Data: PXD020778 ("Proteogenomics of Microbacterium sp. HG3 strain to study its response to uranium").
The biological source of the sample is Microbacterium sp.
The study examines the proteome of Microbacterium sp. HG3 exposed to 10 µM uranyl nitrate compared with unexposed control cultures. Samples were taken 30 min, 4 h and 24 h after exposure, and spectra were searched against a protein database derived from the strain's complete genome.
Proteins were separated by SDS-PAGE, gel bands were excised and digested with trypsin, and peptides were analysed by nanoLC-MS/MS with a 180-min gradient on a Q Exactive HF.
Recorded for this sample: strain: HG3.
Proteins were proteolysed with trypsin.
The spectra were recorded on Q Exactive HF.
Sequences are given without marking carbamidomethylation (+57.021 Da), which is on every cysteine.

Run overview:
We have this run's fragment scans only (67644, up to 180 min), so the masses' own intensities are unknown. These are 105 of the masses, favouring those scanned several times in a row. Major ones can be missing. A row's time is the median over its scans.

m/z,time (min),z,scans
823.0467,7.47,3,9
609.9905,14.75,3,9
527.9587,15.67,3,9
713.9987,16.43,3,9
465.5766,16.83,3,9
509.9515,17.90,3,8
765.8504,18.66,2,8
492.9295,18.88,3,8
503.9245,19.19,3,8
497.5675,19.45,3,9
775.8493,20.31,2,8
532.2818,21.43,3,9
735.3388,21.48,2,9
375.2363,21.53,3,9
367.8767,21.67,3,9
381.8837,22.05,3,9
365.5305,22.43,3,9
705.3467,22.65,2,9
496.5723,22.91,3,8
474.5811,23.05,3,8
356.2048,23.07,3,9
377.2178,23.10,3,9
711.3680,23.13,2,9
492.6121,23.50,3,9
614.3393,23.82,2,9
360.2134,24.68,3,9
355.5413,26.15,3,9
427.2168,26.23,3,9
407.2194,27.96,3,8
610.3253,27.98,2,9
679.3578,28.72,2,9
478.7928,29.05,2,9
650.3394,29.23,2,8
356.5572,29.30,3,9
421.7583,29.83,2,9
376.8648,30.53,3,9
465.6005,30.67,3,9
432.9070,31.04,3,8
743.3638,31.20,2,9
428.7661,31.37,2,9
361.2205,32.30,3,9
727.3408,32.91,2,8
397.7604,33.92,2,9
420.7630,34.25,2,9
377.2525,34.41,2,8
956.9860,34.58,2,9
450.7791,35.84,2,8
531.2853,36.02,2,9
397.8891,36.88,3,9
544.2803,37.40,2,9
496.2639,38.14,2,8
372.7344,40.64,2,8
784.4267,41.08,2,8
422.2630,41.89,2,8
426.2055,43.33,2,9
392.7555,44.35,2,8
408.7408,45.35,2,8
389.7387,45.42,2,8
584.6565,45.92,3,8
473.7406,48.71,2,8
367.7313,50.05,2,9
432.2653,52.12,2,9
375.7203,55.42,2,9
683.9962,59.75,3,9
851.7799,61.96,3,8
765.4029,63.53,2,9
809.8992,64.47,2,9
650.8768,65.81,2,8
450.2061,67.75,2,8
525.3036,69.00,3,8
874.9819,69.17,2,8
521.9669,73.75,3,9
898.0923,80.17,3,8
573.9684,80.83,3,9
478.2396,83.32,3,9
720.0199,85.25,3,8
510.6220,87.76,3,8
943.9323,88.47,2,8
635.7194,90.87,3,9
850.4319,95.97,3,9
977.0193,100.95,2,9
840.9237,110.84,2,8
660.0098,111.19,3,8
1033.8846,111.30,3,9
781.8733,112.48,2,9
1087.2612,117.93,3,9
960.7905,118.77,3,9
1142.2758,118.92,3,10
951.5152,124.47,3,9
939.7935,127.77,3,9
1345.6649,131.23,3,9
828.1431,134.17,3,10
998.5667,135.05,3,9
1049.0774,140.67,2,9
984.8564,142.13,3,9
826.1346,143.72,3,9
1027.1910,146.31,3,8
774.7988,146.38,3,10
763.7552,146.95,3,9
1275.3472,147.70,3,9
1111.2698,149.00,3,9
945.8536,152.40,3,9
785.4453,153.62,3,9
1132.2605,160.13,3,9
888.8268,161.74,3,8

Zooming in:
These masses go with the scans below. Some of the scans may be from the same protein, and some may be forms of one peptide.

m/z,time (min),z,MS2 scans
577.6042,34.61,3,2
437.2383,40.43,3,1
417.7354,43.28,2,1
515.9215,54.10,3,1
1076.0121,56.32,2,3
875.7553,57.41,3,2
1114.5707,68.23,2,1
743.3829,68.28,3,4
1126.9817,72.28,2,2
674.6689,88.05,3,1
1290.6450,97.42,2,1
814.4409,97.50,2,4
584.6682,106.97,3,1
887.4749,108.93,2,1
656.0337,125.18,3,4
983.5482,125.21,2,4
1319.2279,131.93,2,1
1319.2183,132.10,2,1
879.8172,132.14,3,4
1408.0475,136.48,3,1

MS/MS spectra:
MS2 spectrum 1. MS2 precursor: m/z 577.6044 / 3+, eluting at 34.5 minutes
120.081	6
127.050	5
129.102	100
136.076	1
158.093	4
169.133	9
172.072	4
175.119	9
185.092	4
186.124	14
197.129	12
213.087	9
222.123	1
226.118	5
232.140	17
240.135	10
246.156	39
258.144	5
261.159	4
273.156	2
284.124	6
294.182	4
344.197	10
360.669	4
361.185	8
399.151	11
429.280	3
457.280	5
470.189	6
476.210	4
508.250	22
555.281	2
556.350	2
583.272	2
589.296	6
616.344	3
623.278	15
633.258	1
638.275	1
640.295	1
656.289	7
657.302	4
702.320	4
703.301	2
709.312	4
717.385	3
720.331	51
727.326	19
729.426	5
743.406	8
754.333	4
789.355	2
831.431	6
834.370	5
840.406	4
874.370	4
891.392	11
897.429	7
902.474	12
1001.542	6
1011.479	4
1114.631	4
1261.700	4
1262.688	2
Assignments:
175.12 y1
232.14 y2
361.19 y3
508.25 y4
623.28 y5
720.33 y6
360.67 y6++
834.37 y7
891.39 y8
258.14 b2
656.29 b6
727.33 b7
840.41 b8
897.43 b9
1011.48 b10
158.09 y1-NH3
702.32 y6-H2O
703.30 y6-NH3
874.37 y8-NH3
240.14 b2-H2O
638.28 b6-H2O
709.31 b7-H2O
284.12 internal EPG
399.15 internal PGED
470.19 internal PGEDA
583.27 internal PGEDAL
120.08 F immonium
Putative peptide: KEPGEDALGNPDFEGR
Assignment confidence: 99%

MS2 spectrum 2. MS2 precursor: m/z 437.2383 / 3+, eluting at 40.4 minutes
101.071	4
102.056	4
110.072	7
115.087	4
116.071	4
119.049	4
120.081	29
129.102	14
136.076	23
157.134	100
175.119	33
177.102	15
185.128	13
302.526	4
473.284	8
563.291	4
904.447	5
Assignments:
175.12 y1
473.28 y4
563.29 y9++
185.13 b2
904.45 y7-NH3
157.13 a2
101.07 Q immonium
102.06 E immonium
120.08 F immonium
136.08 Y immonium
Putative peptide: ALGFRYEGLQR
Assignment confidence: 70%
From: GNAT family N-acetyltransferase (PWF71_11560, A0AAJ5SHK7, Microbacterium maritypicum), if the peptide is right

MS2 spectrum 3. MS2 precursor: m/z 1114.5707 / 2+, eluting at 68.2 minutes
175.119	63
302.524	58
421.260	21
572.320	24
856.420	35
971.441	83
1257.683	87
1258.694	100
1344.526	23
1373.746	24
Assignments:
175.12 y1
421.26 y3
1257.68 y13
856.42 b8
971.44 b9
572.32 y5-NH3
1258.69 y13 iso1
Putative peptide: IDDALRGDDSGASAPVVPAFVR
Assignment confidence: 60%

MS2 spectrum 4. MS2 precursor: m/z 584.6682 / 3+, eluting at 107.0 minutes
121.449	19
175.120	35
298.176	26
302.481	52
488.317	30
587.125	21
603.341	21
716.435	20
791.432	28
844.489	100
Assignments:
175.12 y1
488.32 y4
603.34 y5
716.44 y6
844.49 y8
298.18 b3
791.43 b8-H2O
Putative peptide: PVTPIAETVGALDTLVR
Assignment confidence: 90%
From: L-glyceraldehyde 3-phosphate reductase (mgrA, A0AAJ5SLN0, Microbacterium maritypicum)

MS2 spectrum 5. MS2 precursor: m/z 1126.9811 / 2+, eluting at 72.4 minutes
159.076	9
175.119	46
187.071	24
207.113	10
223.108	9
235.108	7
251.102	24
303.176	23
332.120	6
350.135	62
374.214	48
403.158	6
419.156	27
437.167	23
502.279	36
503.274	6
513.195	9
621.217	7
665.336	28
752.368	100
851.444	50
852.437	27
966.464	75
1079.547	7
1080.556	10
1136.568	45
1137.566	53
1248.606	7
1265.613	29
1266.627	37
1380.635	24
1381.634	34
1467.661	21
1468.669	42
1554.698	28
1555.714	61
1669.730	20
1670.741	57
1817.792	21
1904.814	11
Assignments:
175.12 y1
303.18 y2
374.21 y3
665.34 y5
752.37 y6
851.44 y7
966.46 y8
1079.55 y9
1136.57 y10
1265.61 y11
1380.64 y12
1467.66 y13
1554.70 y14
1669.73 y15
187.07 b2
350.14 b3
437.17 b4
419.16 b4-H2O
159.08 a2
207.11 internal AY-CO
223.11 internal YS-CO
235.11 internal AY
251.10 internal YS
513.20 internal YSFD
1137.57 y10 iso1
1266.63 y11 iso1
1381.63 y12 iso1
Putative peptide: DAYSFDSSDEGLDVSYQAQR
Assignment confidence: 99%

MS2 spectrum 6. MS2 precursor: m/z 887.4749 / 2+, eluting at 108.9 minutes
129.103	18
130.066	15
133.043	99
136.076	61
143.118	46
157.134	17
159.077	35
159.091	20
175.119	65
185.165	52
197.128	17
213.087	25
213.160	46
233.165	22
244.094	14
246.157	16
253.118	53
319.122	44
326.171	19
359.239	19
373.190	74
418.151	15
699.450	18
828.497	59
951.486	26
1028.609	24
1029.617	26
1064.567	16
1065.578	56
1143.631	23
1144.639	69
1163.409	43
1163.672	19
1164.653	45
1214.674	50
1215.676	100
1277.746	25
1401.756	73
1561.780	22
Assignments:
175.12 y1
246.16 y2
359.24 y3
699.45 y7
828.50 y8
1028.61 y10
1143.63 y11
1214.67 y12
213.16 b2
373.19 b3
185.17 a2
418.15 internal CWA
133.04 C(cam) immonium
159.09 W immonium
1029.62 y10 iso1
1144.64 y11 iso1
1215.68 y12 iso1
Putative peptide: VLCWADSLEGVAILAR at M+1
Assignment confidence: 99%

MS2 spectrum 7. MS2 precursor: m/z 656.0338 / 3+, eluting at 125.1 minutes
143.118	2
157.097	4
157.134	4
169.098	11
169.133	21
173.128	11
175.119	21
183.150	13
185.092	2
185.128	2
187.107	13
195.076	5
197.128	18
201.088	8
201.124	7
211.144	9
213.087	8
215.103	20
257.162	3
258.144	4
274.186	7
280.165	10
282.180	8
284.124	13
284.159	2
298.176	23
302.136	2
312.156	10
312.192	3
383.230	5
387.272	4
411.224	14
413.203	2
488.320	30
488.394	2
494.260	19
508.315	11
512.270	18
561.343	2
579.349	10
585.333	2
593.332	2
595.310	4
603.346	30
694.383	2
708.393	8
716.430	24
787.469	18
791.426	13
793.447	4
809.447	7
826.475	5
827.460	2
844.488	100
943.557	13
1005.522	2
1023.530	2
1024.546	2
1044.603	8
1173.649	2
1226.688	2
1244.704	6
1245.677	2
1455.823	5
Against scan 4, this peptide measures about 214.10 Da heavier. The peaks in common include scan 4's y1, y4, y5, y6 and y8. Shifted by that mass: that scan's b3 to 512.27 (b5 here).
Assignments:
175.12 y1
274.19 y2
387.27 y3
488.32 y4
603.35 y5
716.43 y6
787.47 y7
844.49 y8
943.56 y9
1044.60 y10
1173.65 y11
215.10 b2
312.16 b3
411.22 b4
512.27 b5
793.45 b8
1023.53 b10
257.16 y2-NH3
585.33 y5-H2O
826.48 y8-H2O
827.46 y8-NH3
494.26 b5-H2O
1005.52 b10-H2O
187.11 a2
284.16 a3
383.23 a4
157.10 internal VG
157.13 internal IA-CO
169.13 internal PV-CO
173.13 internal VT-CO
183.15 internal PI-CO
185.09 internal DP-CO
185.13 internal IA
197.13 internal PV
201.09 internal AE
201.12 internal VT
211.14 internal PI
213.09 internal DP
258.14 internal TVG
280.17 internal PVT-H2O
282.18 internal PIA
284.12 internal AET-H2O
298.18 internal PVT
302.14 internal AET
312.19 internal TPI
413.20 internal DPVT
508.32 internal PVTPI
579.35 internal PVTPIA
Putative peptide: VDPVTPIAETVGALDTLVR
Assignment confidence: 99%
From: L-glyceraldehyde 3-phosphate reductase (mgrA, A0AAJ5SLN0, Microbacterium maritypicum)

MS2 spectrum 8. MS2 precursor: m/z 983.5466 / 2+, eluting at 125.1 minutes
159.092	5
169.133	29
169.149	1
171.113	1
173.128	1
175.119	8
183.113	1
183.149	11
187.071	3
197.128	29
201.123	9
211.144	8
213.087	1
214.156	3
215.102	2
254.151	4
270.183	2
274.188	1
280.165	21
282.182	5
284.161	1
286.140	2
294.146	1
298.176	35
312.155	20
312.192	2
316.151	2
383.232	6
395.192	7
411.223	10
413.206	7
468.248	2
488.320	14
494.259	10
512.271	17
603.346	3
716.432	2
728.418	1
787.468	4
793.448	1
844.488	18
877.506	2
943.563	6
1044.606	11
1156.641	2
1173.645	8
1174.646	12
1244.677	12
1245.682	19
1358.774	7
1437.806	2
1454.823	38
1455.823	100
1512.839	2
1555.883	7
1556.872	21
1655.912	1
The same neutral mass as scan 7, in a different charge state and at about the same time. Recurring here: scan 7's y4, y5, y6, y7, y8, y9, y10 and y11.
Assignments:
175.12 y1
274.19 y2
488.32 y4
603.35 y5
716.43 y6
787.47 y7
844.49 y8
943.56 y9
1044.61 y10
1173.65 y11
1244.68 y12
1454.82 y14
1555.88 y15
215.10 b2
312.16 b3
411.22 b4
512.27 b5
793.45 b8
1437.81 y14-NH3
294.15 b3-H2O
494.26 b5-H2O
284.16 a3
383.23 a4
280.17 internal PVT-H2O
282.18 internal PIA
298.18 internal PVT
312.19 internal TPI
413.21 internal DPVT
Putative peptide: VDPVTPIAETVGALDTLVR
Assignment confidence: 99%
From: L-glyceraldehyde 3-phosphate reductase (mgrA, A0AAJ5SLN0, Microbacterium maritypicum)

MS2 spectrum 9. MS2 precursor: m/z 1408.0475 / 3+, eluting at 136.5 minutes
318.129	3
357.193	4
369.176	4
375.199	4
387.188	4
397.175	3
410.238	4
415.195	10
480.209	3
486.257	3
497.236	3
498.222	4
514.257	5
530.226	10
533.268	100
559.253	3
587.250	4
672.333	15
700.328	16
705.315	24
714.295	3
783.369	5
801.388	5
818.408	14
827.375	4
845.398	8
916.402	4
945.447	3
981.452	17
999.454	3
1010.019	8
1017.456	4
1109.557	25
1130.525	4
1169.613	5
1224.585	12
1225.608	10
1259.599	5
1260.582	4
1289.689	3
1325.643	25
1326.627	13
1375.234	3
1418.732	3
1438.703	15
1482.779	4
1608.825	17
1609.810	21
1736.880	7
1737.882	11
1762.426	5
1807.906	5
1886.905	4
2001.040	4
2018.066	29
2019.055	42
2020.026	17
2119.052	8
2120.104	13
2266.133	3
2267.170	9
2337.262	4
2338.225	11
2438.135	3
Assignments:
375.20 y3
533.27 y5
705.32 y7
818.41 y8
981.45 y9
1109.56 y10
1224.59 y11
1325.64 y12
1438.70 y13
1608.83 y15
1736.88 y16
1807.91 y17
2018.07 y19
2266.13 y21
1289.69 y25++
415.20 b3
530.23 b4
587.25 b5
700.33 b6
801.39 b7
916.40 b8
1017.46 b9
1130.53 b10
1259.60 b11
357.19 y3-H2O
2001.04 y19-NH3
783.37 b7-H2O
999.45 b9-H2O
559.25 a5
672.33 a6
318.13 internal TDT
387.19 internal DGLT
410.24 internal PLAQ
1737.88 y16 iso1
2019.06 y19 iso1
Putative peptide: WVEDGLTDTLEQSGLGAIAFTPLAQGLLTDKYLGDGTAER
Assignment confidence: 99%
From: L-glyceraldehyde 3-phosphate reductase (mgrA, A0AAJ5SLN0, Microbacterium maritypicum)

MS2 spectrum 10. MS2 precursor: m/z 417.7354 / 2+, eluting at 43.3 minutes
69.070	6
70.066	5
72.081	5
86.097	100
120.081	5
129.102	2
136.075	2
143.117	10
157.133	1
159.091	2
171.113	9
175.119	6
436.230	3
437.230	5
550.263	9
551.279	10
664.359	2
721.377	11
Assignments:
175.12 y1
551.28 y5
664.36 y6
721.38 y7
171.11 b2
143.12 a2
86.10 L/I immonium
Putative peptide: LGITSSTR
Assignment confidence: 60%

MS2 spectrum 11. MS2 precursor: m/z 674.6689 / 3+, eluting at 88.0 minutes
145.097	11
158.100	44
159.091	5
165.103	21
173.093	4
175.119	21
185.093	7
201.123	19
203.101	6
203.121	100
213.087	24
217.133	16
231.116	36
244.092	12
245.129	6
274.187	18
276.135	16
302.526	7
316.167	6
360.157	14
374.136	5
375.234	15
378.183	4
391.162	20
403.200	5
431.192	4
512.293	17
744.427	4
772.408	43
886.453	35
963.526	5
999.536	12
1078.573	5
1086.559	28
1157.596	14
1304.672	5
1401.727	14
Assignments:
175.12 y1
375.23 y3
512.29 y4
772.41 y6
886.45 y7
999.54 y8
1086.56 y9
1157.60 y10
1304.67 y11
1401.73 y12
231.12 b2
378.18 b3
203.12 a2
185.09 internal DP-CO
201.12 internal SL
213.09 internal DP
217.13 internal PF-CO
244.09 internal QD
245.13 internal PF
276.14 internal FQ
316.17 internal PFA
360.16 internal DPF
391.16 internal FQD
403.20 internal PFAS
431.19 internal DPFA
Putative peptide: MVFQDPFASLNPYHSIR
Assignment confidence: 99%
From: ABC transporter ATP-binding protein (F6W70_11465, A0AAD3X0D9, Microbacterium maritypicum)

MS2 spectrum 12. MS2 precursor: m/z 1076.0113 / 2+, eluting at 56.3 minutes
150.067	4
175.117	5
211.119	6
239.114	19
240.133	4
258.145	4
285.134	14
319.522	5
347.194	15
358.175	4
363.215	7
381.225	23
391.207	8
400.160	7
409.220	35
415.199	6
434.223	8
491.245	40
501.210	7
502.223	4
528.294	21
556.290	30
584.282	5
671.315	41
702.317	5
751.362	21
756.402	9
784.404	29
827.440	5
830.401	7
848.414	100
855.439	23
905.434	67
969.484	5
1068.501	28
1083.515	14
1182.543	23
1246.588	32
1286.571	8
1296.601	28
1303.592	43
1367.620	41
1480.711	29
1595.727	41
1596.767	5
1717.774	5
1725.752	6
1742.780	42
Assignments:
347.19 y3
434.22 y4
491.25 y5
751.36 y7
848.41 y8
905.43 y9
1068.50 y10
1182.54 y11
1296.60 y12
1367.62 y13
1480.71 y14
1595.73 y15
1742.78 y16
409.22 b4
556.29 b5
671.32 b6
784.40 b7
855.44 b8
969.48 b9
1083.52 b10
1246.59 b11
1303.59 b12
1717.77 b16
258.15 y2-H2O
830.40 y8-H2O
1725.75 y16-NH3
391.21 b4-H2O
1286.57 b12-NH3
381.23 a4
528.29 a5
756.40 a7
827.44 a8
211.12 internal TH-CO
239.11 internal TH
285.13 internal HF
358.18 internal PPY
400.16 internal HFD
415.20 internal YGPP
501.21 internal THFD
Putative peptide: GITHFDLANNYGPPYGSAEK
Assignment confidence: 99%
From: L-glyceraldehyde 3-phosphate reductase (mgrA, A0AAJ5SLN0, Microbacterium maritypicum)

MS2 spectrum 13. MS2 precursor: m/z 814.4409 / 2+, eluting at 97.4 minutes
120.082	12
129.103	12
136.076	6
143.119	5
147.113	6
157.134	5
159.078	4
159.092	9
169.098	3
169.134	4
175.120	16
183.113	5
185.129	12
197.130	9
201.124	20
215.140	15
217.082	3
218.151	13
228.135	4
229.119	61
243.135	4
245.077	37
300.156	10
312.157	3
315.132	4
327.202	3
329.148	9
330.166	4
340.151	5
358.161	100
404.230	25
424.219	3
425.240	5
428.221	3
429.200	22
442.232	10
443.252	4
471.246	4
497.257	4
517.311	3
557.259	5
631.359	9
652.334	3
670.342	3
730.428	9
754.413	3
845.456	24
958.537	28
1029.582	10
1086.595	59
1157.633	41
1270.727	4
Assignments:
147.11 y1
218.15 y2
404.23 y3
517.31 y4
631.36 y5
730.43 y6
845.46 y7
958.54 y8
1029.58 y9
1086.60 y10
1157.63 y11
1270.73 y12
229.12 b2
358.16 b3
471.25 b4
670.34 b7
129.10 y1-H2O
340.15 b3-H2O
652.33 b7-H2O
201.12 a2
330.17 a3
443.25 a4
157.13 internal LA-CO
185.13 internal LA
215.14 internal EL-CO
217.08 internal DE-CO
228.14 internal NL
243.14 internal EL
245.08 internal DE
300.16 internal AID
327.20 internal VNL
329.15 internal DVN
429.20 internal DELA
442.23 internal IDVN
159.09 W immonium
Putative peptide: IDELAGAIDVNLWAK
Assignment confidence: 99%
From: L-glyceraldehyde 3-phosphate reductase (mgrA, A0AAJ5SLN0, Microbacterium maritypicum)

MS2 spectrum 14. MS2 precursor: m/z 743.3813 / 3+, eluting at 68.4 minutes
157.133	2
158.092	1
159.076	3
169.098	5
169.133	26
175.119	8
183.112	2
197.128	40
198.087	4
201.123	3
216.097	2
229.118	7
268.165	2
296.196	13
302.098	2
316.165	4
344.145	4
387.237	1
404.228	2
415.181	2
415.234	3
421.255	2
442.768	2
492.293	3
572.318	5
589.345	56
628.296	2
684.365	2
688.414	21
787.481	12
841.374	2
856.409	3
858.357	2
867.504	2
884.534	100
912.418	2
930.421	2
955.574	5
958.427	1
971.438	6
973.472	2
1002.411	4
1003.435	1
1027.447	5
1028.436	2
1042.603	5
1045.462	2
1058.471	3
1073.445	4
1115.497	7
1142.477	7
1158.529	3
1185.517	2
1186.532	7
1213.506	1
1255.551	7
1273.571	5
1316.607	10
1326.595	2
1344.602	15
Assignments:
175.12 y1
421.26 y3
492.29 y4
589.35 y5
688.41 y6
787.48 y7
884.53 y8
442.77 y8++
955.57 y9
1042.60 y10
229.12 b2
344.15 b3
415.18 b4
684.37 b6
856.41 b8
971.44 b9
1058.47 b10
1115.50 b11
1186.53 b12
1273.57 b13
1344.60 b14
158.09 y1-NH3
404.23 y3-NH3
572.32 y5-NH3
867.50 y8-NH3
1255.55 b13-H2O
1326.60 b14-H2O
201.12 a2
1158.53 a12
1316.61 a14
159.08 internal AS
169.10 internal AP
169.13 internal PV-CO
197.13 internal PV
198.09 internal SGA-H2O
216.10 internal SGA
268.17 internal APV
296.20 internal PVV
302.10 internal DDA
316.17 internal PAF
415.23 internal VPAF
Putative peptide: IDDALRGDDSGASAPVVPAFVR
Assignment confidence: 99%

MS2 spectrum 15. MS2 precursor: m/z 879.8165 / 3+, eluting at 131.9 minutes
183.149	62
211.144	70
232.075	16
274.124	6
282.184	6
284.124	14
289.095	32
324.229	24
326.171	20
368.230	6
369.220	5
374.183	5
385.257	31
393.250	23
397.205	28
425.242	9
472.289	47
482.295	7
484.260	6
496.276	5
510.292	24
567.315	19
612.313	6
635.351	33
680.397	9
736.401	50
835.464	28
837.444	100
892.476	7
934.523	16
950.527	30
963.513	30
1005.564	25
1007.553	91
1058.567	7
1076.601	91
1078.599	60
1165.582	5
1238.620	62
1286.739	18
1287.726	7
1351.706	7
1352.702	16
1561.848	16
Assignments:
385.26 y3
472.29 y4
635.35 y5
736.40 y6
837.44 y7
950.53 y8
1007.55 y9
1078.60 y10
1238.62 y11
1351.71 y12
1561.85 y14
211.14 b2
326.17 b3
397.21 b4
510.29 b5
835.46 b8
934.52 b9
1005.56 b10
1076.60 b11
1286.74 b13
368.23 y3-NH3
183.15 a2
482.30 a5
232.08 internal CA
274.12 internal LC
282.18 internal ALP
284.12 internal PDA
289.10 internal CAG
324.23 internal LPL
425.24 internal PLDV
484.26 internal PLLC
496.28 internal PLDVA
567.32 internal PLDVAA
Putative peptide: IPDALPLDVAAPLLCAGITTYSPLR
Assignment confidence: 99%
From: NAD(P)-dependent alcohol dehydrogenase (NMQ05_02430, A0ACD4B7N1, Microbacterium maritypicum)

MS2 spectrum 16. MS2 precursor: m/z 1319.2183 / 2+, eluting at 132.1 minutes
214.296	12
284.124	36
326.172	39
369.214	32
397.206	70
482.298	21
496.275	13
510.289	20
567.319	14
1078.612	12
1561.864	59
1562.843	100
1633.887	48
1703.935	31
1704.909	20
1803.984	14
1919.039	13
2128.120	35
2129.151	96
The same neutral mass as scan 15, at another charge and at about the same time. Shared peaks include that scan's b3, b4, b5 and y14.
Assignments:
1561.86 y14
1703.94 y16
2128.12 y20
326.17 b3
397.21 b4
510.29 b5
369.21 a4
482.30 a5
284.12 internal PDA
496.28 internal PLDVA
Putative peptide: IPDALPLDVAAPLLCAGITTYSPLR
Assignment confidence: 60%
From: NAD(P)-dependent alcohol dehydrogenase (NMQ05_02430, A0ACD4B7N1, Microbacterium maritypicum), if the peptide is right

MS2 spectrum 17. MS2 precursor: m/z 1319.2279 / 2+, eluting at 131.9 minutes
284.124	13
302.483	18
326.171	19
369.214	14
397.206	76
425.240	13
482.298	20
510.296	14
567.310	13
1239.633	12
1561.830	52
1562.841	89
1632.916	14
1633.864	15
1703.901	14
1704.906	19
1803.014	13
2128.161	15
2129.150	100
The same neutral mass as scan 15, in a different charge state and at about the same time. The peaks in common include scan 15's b3, b4, b5 and y14.
Assignments:
1561.83 y14
1703.90 y16
1803.01 y17
2128.16 y20
326.17 b3
397.21 b4
510.30 b5
369.21 a4
482.30 a5
284.12 internal PDA
425.24 internal PLDV
567.31 internal PLDVAA
1562.84 y14 iso1
1704.91 y16 iso1
Putative peptide: IPDALPLDVAAPLLCAGITTYSPLR
Assignment confidence: 90%
From: NAD(P)-dependent alcohol dehydrogenase (NMQ05_02430, A0ACD4B7N1, Microbacterium maritypicum)

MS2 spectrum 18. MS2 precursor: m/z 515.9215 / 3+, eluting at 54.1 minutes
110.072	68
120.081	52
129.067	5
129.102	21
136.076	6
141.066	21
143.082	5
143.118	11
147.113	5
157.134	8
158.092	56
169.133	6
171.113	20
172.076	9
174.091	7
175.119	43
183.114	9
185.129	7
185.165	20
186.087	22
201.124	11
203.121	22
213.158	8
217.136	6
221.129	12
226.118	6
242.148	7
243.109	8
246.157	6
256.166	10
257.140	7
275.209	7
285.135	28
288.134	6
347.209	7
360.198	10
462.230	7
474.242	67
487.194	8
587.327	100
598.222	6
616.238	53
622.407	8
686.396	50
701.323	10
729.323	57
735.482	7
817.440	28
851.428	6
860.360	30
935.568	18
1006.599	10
Assignments:
175.12 y1
360.20 y3
474.24 y4
587.33 y5
686.40 y6
817.44 y7
285.14 b2
487.19 b4
616.24 b5
729.32 b6
860.36 b7
158.09 y1-NH3
598.22 b5-H2O
257.14 a2
701.32 a6
185.17 internal VL-CO
186.09 internal QG
213.16 internal VL
243.11 internal NQ
110.07 H immonium
120.08 F immonium
Putative peptide: HFSDEIMVLNQGR
Assignment confidence: 99%
From: ABC transporter ATP-binding protein (F6W70_11465, A0AAD3X0D9, Microbacterium maritypicum)

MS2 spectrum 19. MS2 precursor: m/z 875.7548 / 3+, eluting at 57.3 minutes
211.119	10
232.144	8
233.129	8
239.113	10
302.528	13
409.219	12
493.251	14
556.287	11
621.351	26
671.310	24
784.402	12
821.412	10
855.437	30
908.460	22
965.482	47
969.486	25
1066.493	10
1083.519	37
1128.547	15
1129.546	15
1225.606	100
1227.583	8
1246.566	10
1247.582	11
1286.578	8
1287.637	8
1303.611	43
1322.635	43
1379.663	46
Against scan 12, this peptide measures about 474.23 Da heavier. Shared peaks include scan 12's b5, b6, b7, b8, b9, b10, b11 and b12. Moved by the same mass: that scan's y3 to 821.41 (y7 here), y4 to 908.46 (y8 here), y5 to 965.48 (y9 here), y7 to 1225.61 (y11 here), y8 to 1322.64 (y12 here).
Assignments:
232.14 y2
493.25 y4
621.35 y5
821.41 y7
908.46 y8
965.48 y9
1128.55 y10
1225.61 y11
1322.64 y12
1379.66 y13
409.22 b4
556.29 b5
671.31 b6
784.40 b7
855.44 b8
969.49 b9
1083.52 b10
1246.57 b11
1303.61 b12
1066.49 b10-NH3
1286.58 b12-NH3
211.12 internal TH-CO
239.11 internal TH
1129.55 y10 iso1
Putative peptide: GITHFDLANNYGPPYGSAEKNFGR
Assignment confidence: 99%
From: L-glyceraldehyde 3-phosphate reductase (mgrA, A0AAJ5SLN0, Microbacterium maritypicum)

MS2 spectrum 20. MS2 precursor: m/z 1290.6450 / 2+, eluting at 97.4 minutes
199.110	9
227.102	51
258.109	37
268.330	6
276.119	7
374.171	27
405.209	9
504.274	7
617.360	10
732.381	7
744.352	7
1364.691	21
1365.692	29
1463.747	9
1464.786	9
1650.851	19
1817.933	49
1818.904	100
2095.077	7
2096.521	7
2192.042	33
Assignments:
405.21 y3
504.27 y4
617.36 y5
732.38 y6
1364.69 y12
1463.75 y13
1817.93 y17
276.12 b3
258.11 b3-H2O
744.35 b7-H2O
374.17 internal PEF
1365.69 y12 iso1
Putative peptide: TSSLPEFPAGEVSTTETIDLVTER at M+1
Assignment confidence: 90%

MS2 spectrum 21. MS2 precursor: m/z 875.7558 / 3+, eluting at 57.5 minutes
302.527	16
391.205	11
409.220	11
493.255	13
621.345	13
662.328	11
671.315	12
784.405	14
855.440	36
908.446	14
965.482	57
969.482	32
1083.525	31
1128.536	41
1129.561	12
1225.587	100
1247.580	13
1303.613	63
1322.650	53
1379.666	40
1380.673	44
Same precursor as scan 19 and at about the same time. Shared peaks include that scan's y4, y5, y8, y9, y10, y11, y12 and y13.
Assignments:
493.26 y4
621.35 y5
908.45 y8
965.48 y9
1128.54 y10
1225.59 y11
1322.65 y12
1379.67 y13
409.22 b4
671.32 b6
784.41 b7
855.44 b8
969.48 b9
1083.53 b10
1303.61 b12
391.21 b4-H2O
1380.67 y13 iso1
Putative peptide: GITHFDLANNYGPPYGSAEKNFGR
Assignment confidence: 99%
From: L-glyceraldehyde 3-phosphate reductase (mgrA, A0AAJ5SLN0, Microbacterium maritypicum)

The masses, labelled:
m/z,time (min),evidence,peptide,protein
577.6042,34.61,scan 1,KEPGEDALGNPDFEGR,-
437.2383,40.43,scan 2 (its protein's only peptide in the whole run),ALGFRYEGLQR (uncertain),"GNAT family N-acetyltransferase (A0AAJ5SHK7), if the peptide is right (rests on one peptide)"
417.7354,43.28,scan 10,LGITSSTR (uncertain),-
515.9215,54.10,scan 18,HFSDEIMVLNQGR,ABC transporter ATP-binding protein (A0AAD3X0D9)
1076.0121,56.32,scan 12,GITHFDLANNYGPPYGSAEK,mgrA
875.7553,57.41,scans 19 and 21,GITHFDLANNYGPPYGSAEKNFGR,mgrA
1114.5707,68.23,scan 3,IDDALRGDDSGASAPVVPAFVR (uncertain),-
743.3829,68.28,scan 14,IDDALRGDDSGASAPVVPAFVR,-
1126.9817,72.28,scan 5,DAYSFDSSDEGLDVSYQAQR,-
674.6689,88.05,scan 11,MVFQDPFASLNPYHSIR,ABC transporter ATP-binding protein (A0AAD3X0D9)
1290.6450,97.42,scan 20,TSSLPEFPAGEVSTTETIDLVTER at M+1,-
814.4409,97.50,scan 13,IDELAGAIDVNLWAK,mgrA
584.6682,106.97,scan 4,PVTPIAETVGALDTLVR,mgrA
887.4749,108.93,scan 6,VLCWADSLEGVAILAR at M+1,-
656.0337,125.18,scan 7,VDPVTPIAETVGALDTLVR,mgrA
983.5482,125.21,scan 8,VDPVTPIAETVGALDTLVR,mgrA
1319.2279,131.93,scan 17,IPDALPLDVAAPLLCAGITTYSPLR,NAD(P)-dependent alcohol dehydrogenase (A0ACD4B7N1)
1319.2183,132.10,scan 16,IPDALPLDVAAPLLCAGITTYSPLR (uncertain),"NAD(P)-dependent alcohol dehydrogenase (A0ACD4B7N1), if the peptide is right"
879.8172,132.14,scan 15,IPDALPLDVAAPLLCAGITTYSPLR,NAD(P)-dependent alcohol dehydrogenase (A0ACD4B7N1)
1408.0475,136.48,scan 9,WVEDGLTDTLEQSGLGAIAFTPLAQGLLTDKYLGDGTAER,mgrA

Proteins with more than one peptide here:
- Scans 4, 7, 8, 9, 12, 13, 19 and 21: 6 peptides of L-glyceraldehyde 3-phosphate reductase (mgrA, A0AAJ5SLN0, Microbacterium maritypicum). These scans cover residues 71-94, 155-173, 217-256 and 337-351 of its 355 residues.
- Scans 11 and 18: 2 peptides of ABC transporter ATP-binding protein (F6W70_11465, A0AAD3X0D9, Microbacterium maritypicum). These scans cover residues 88-104 and 213-225 of its 268 residues.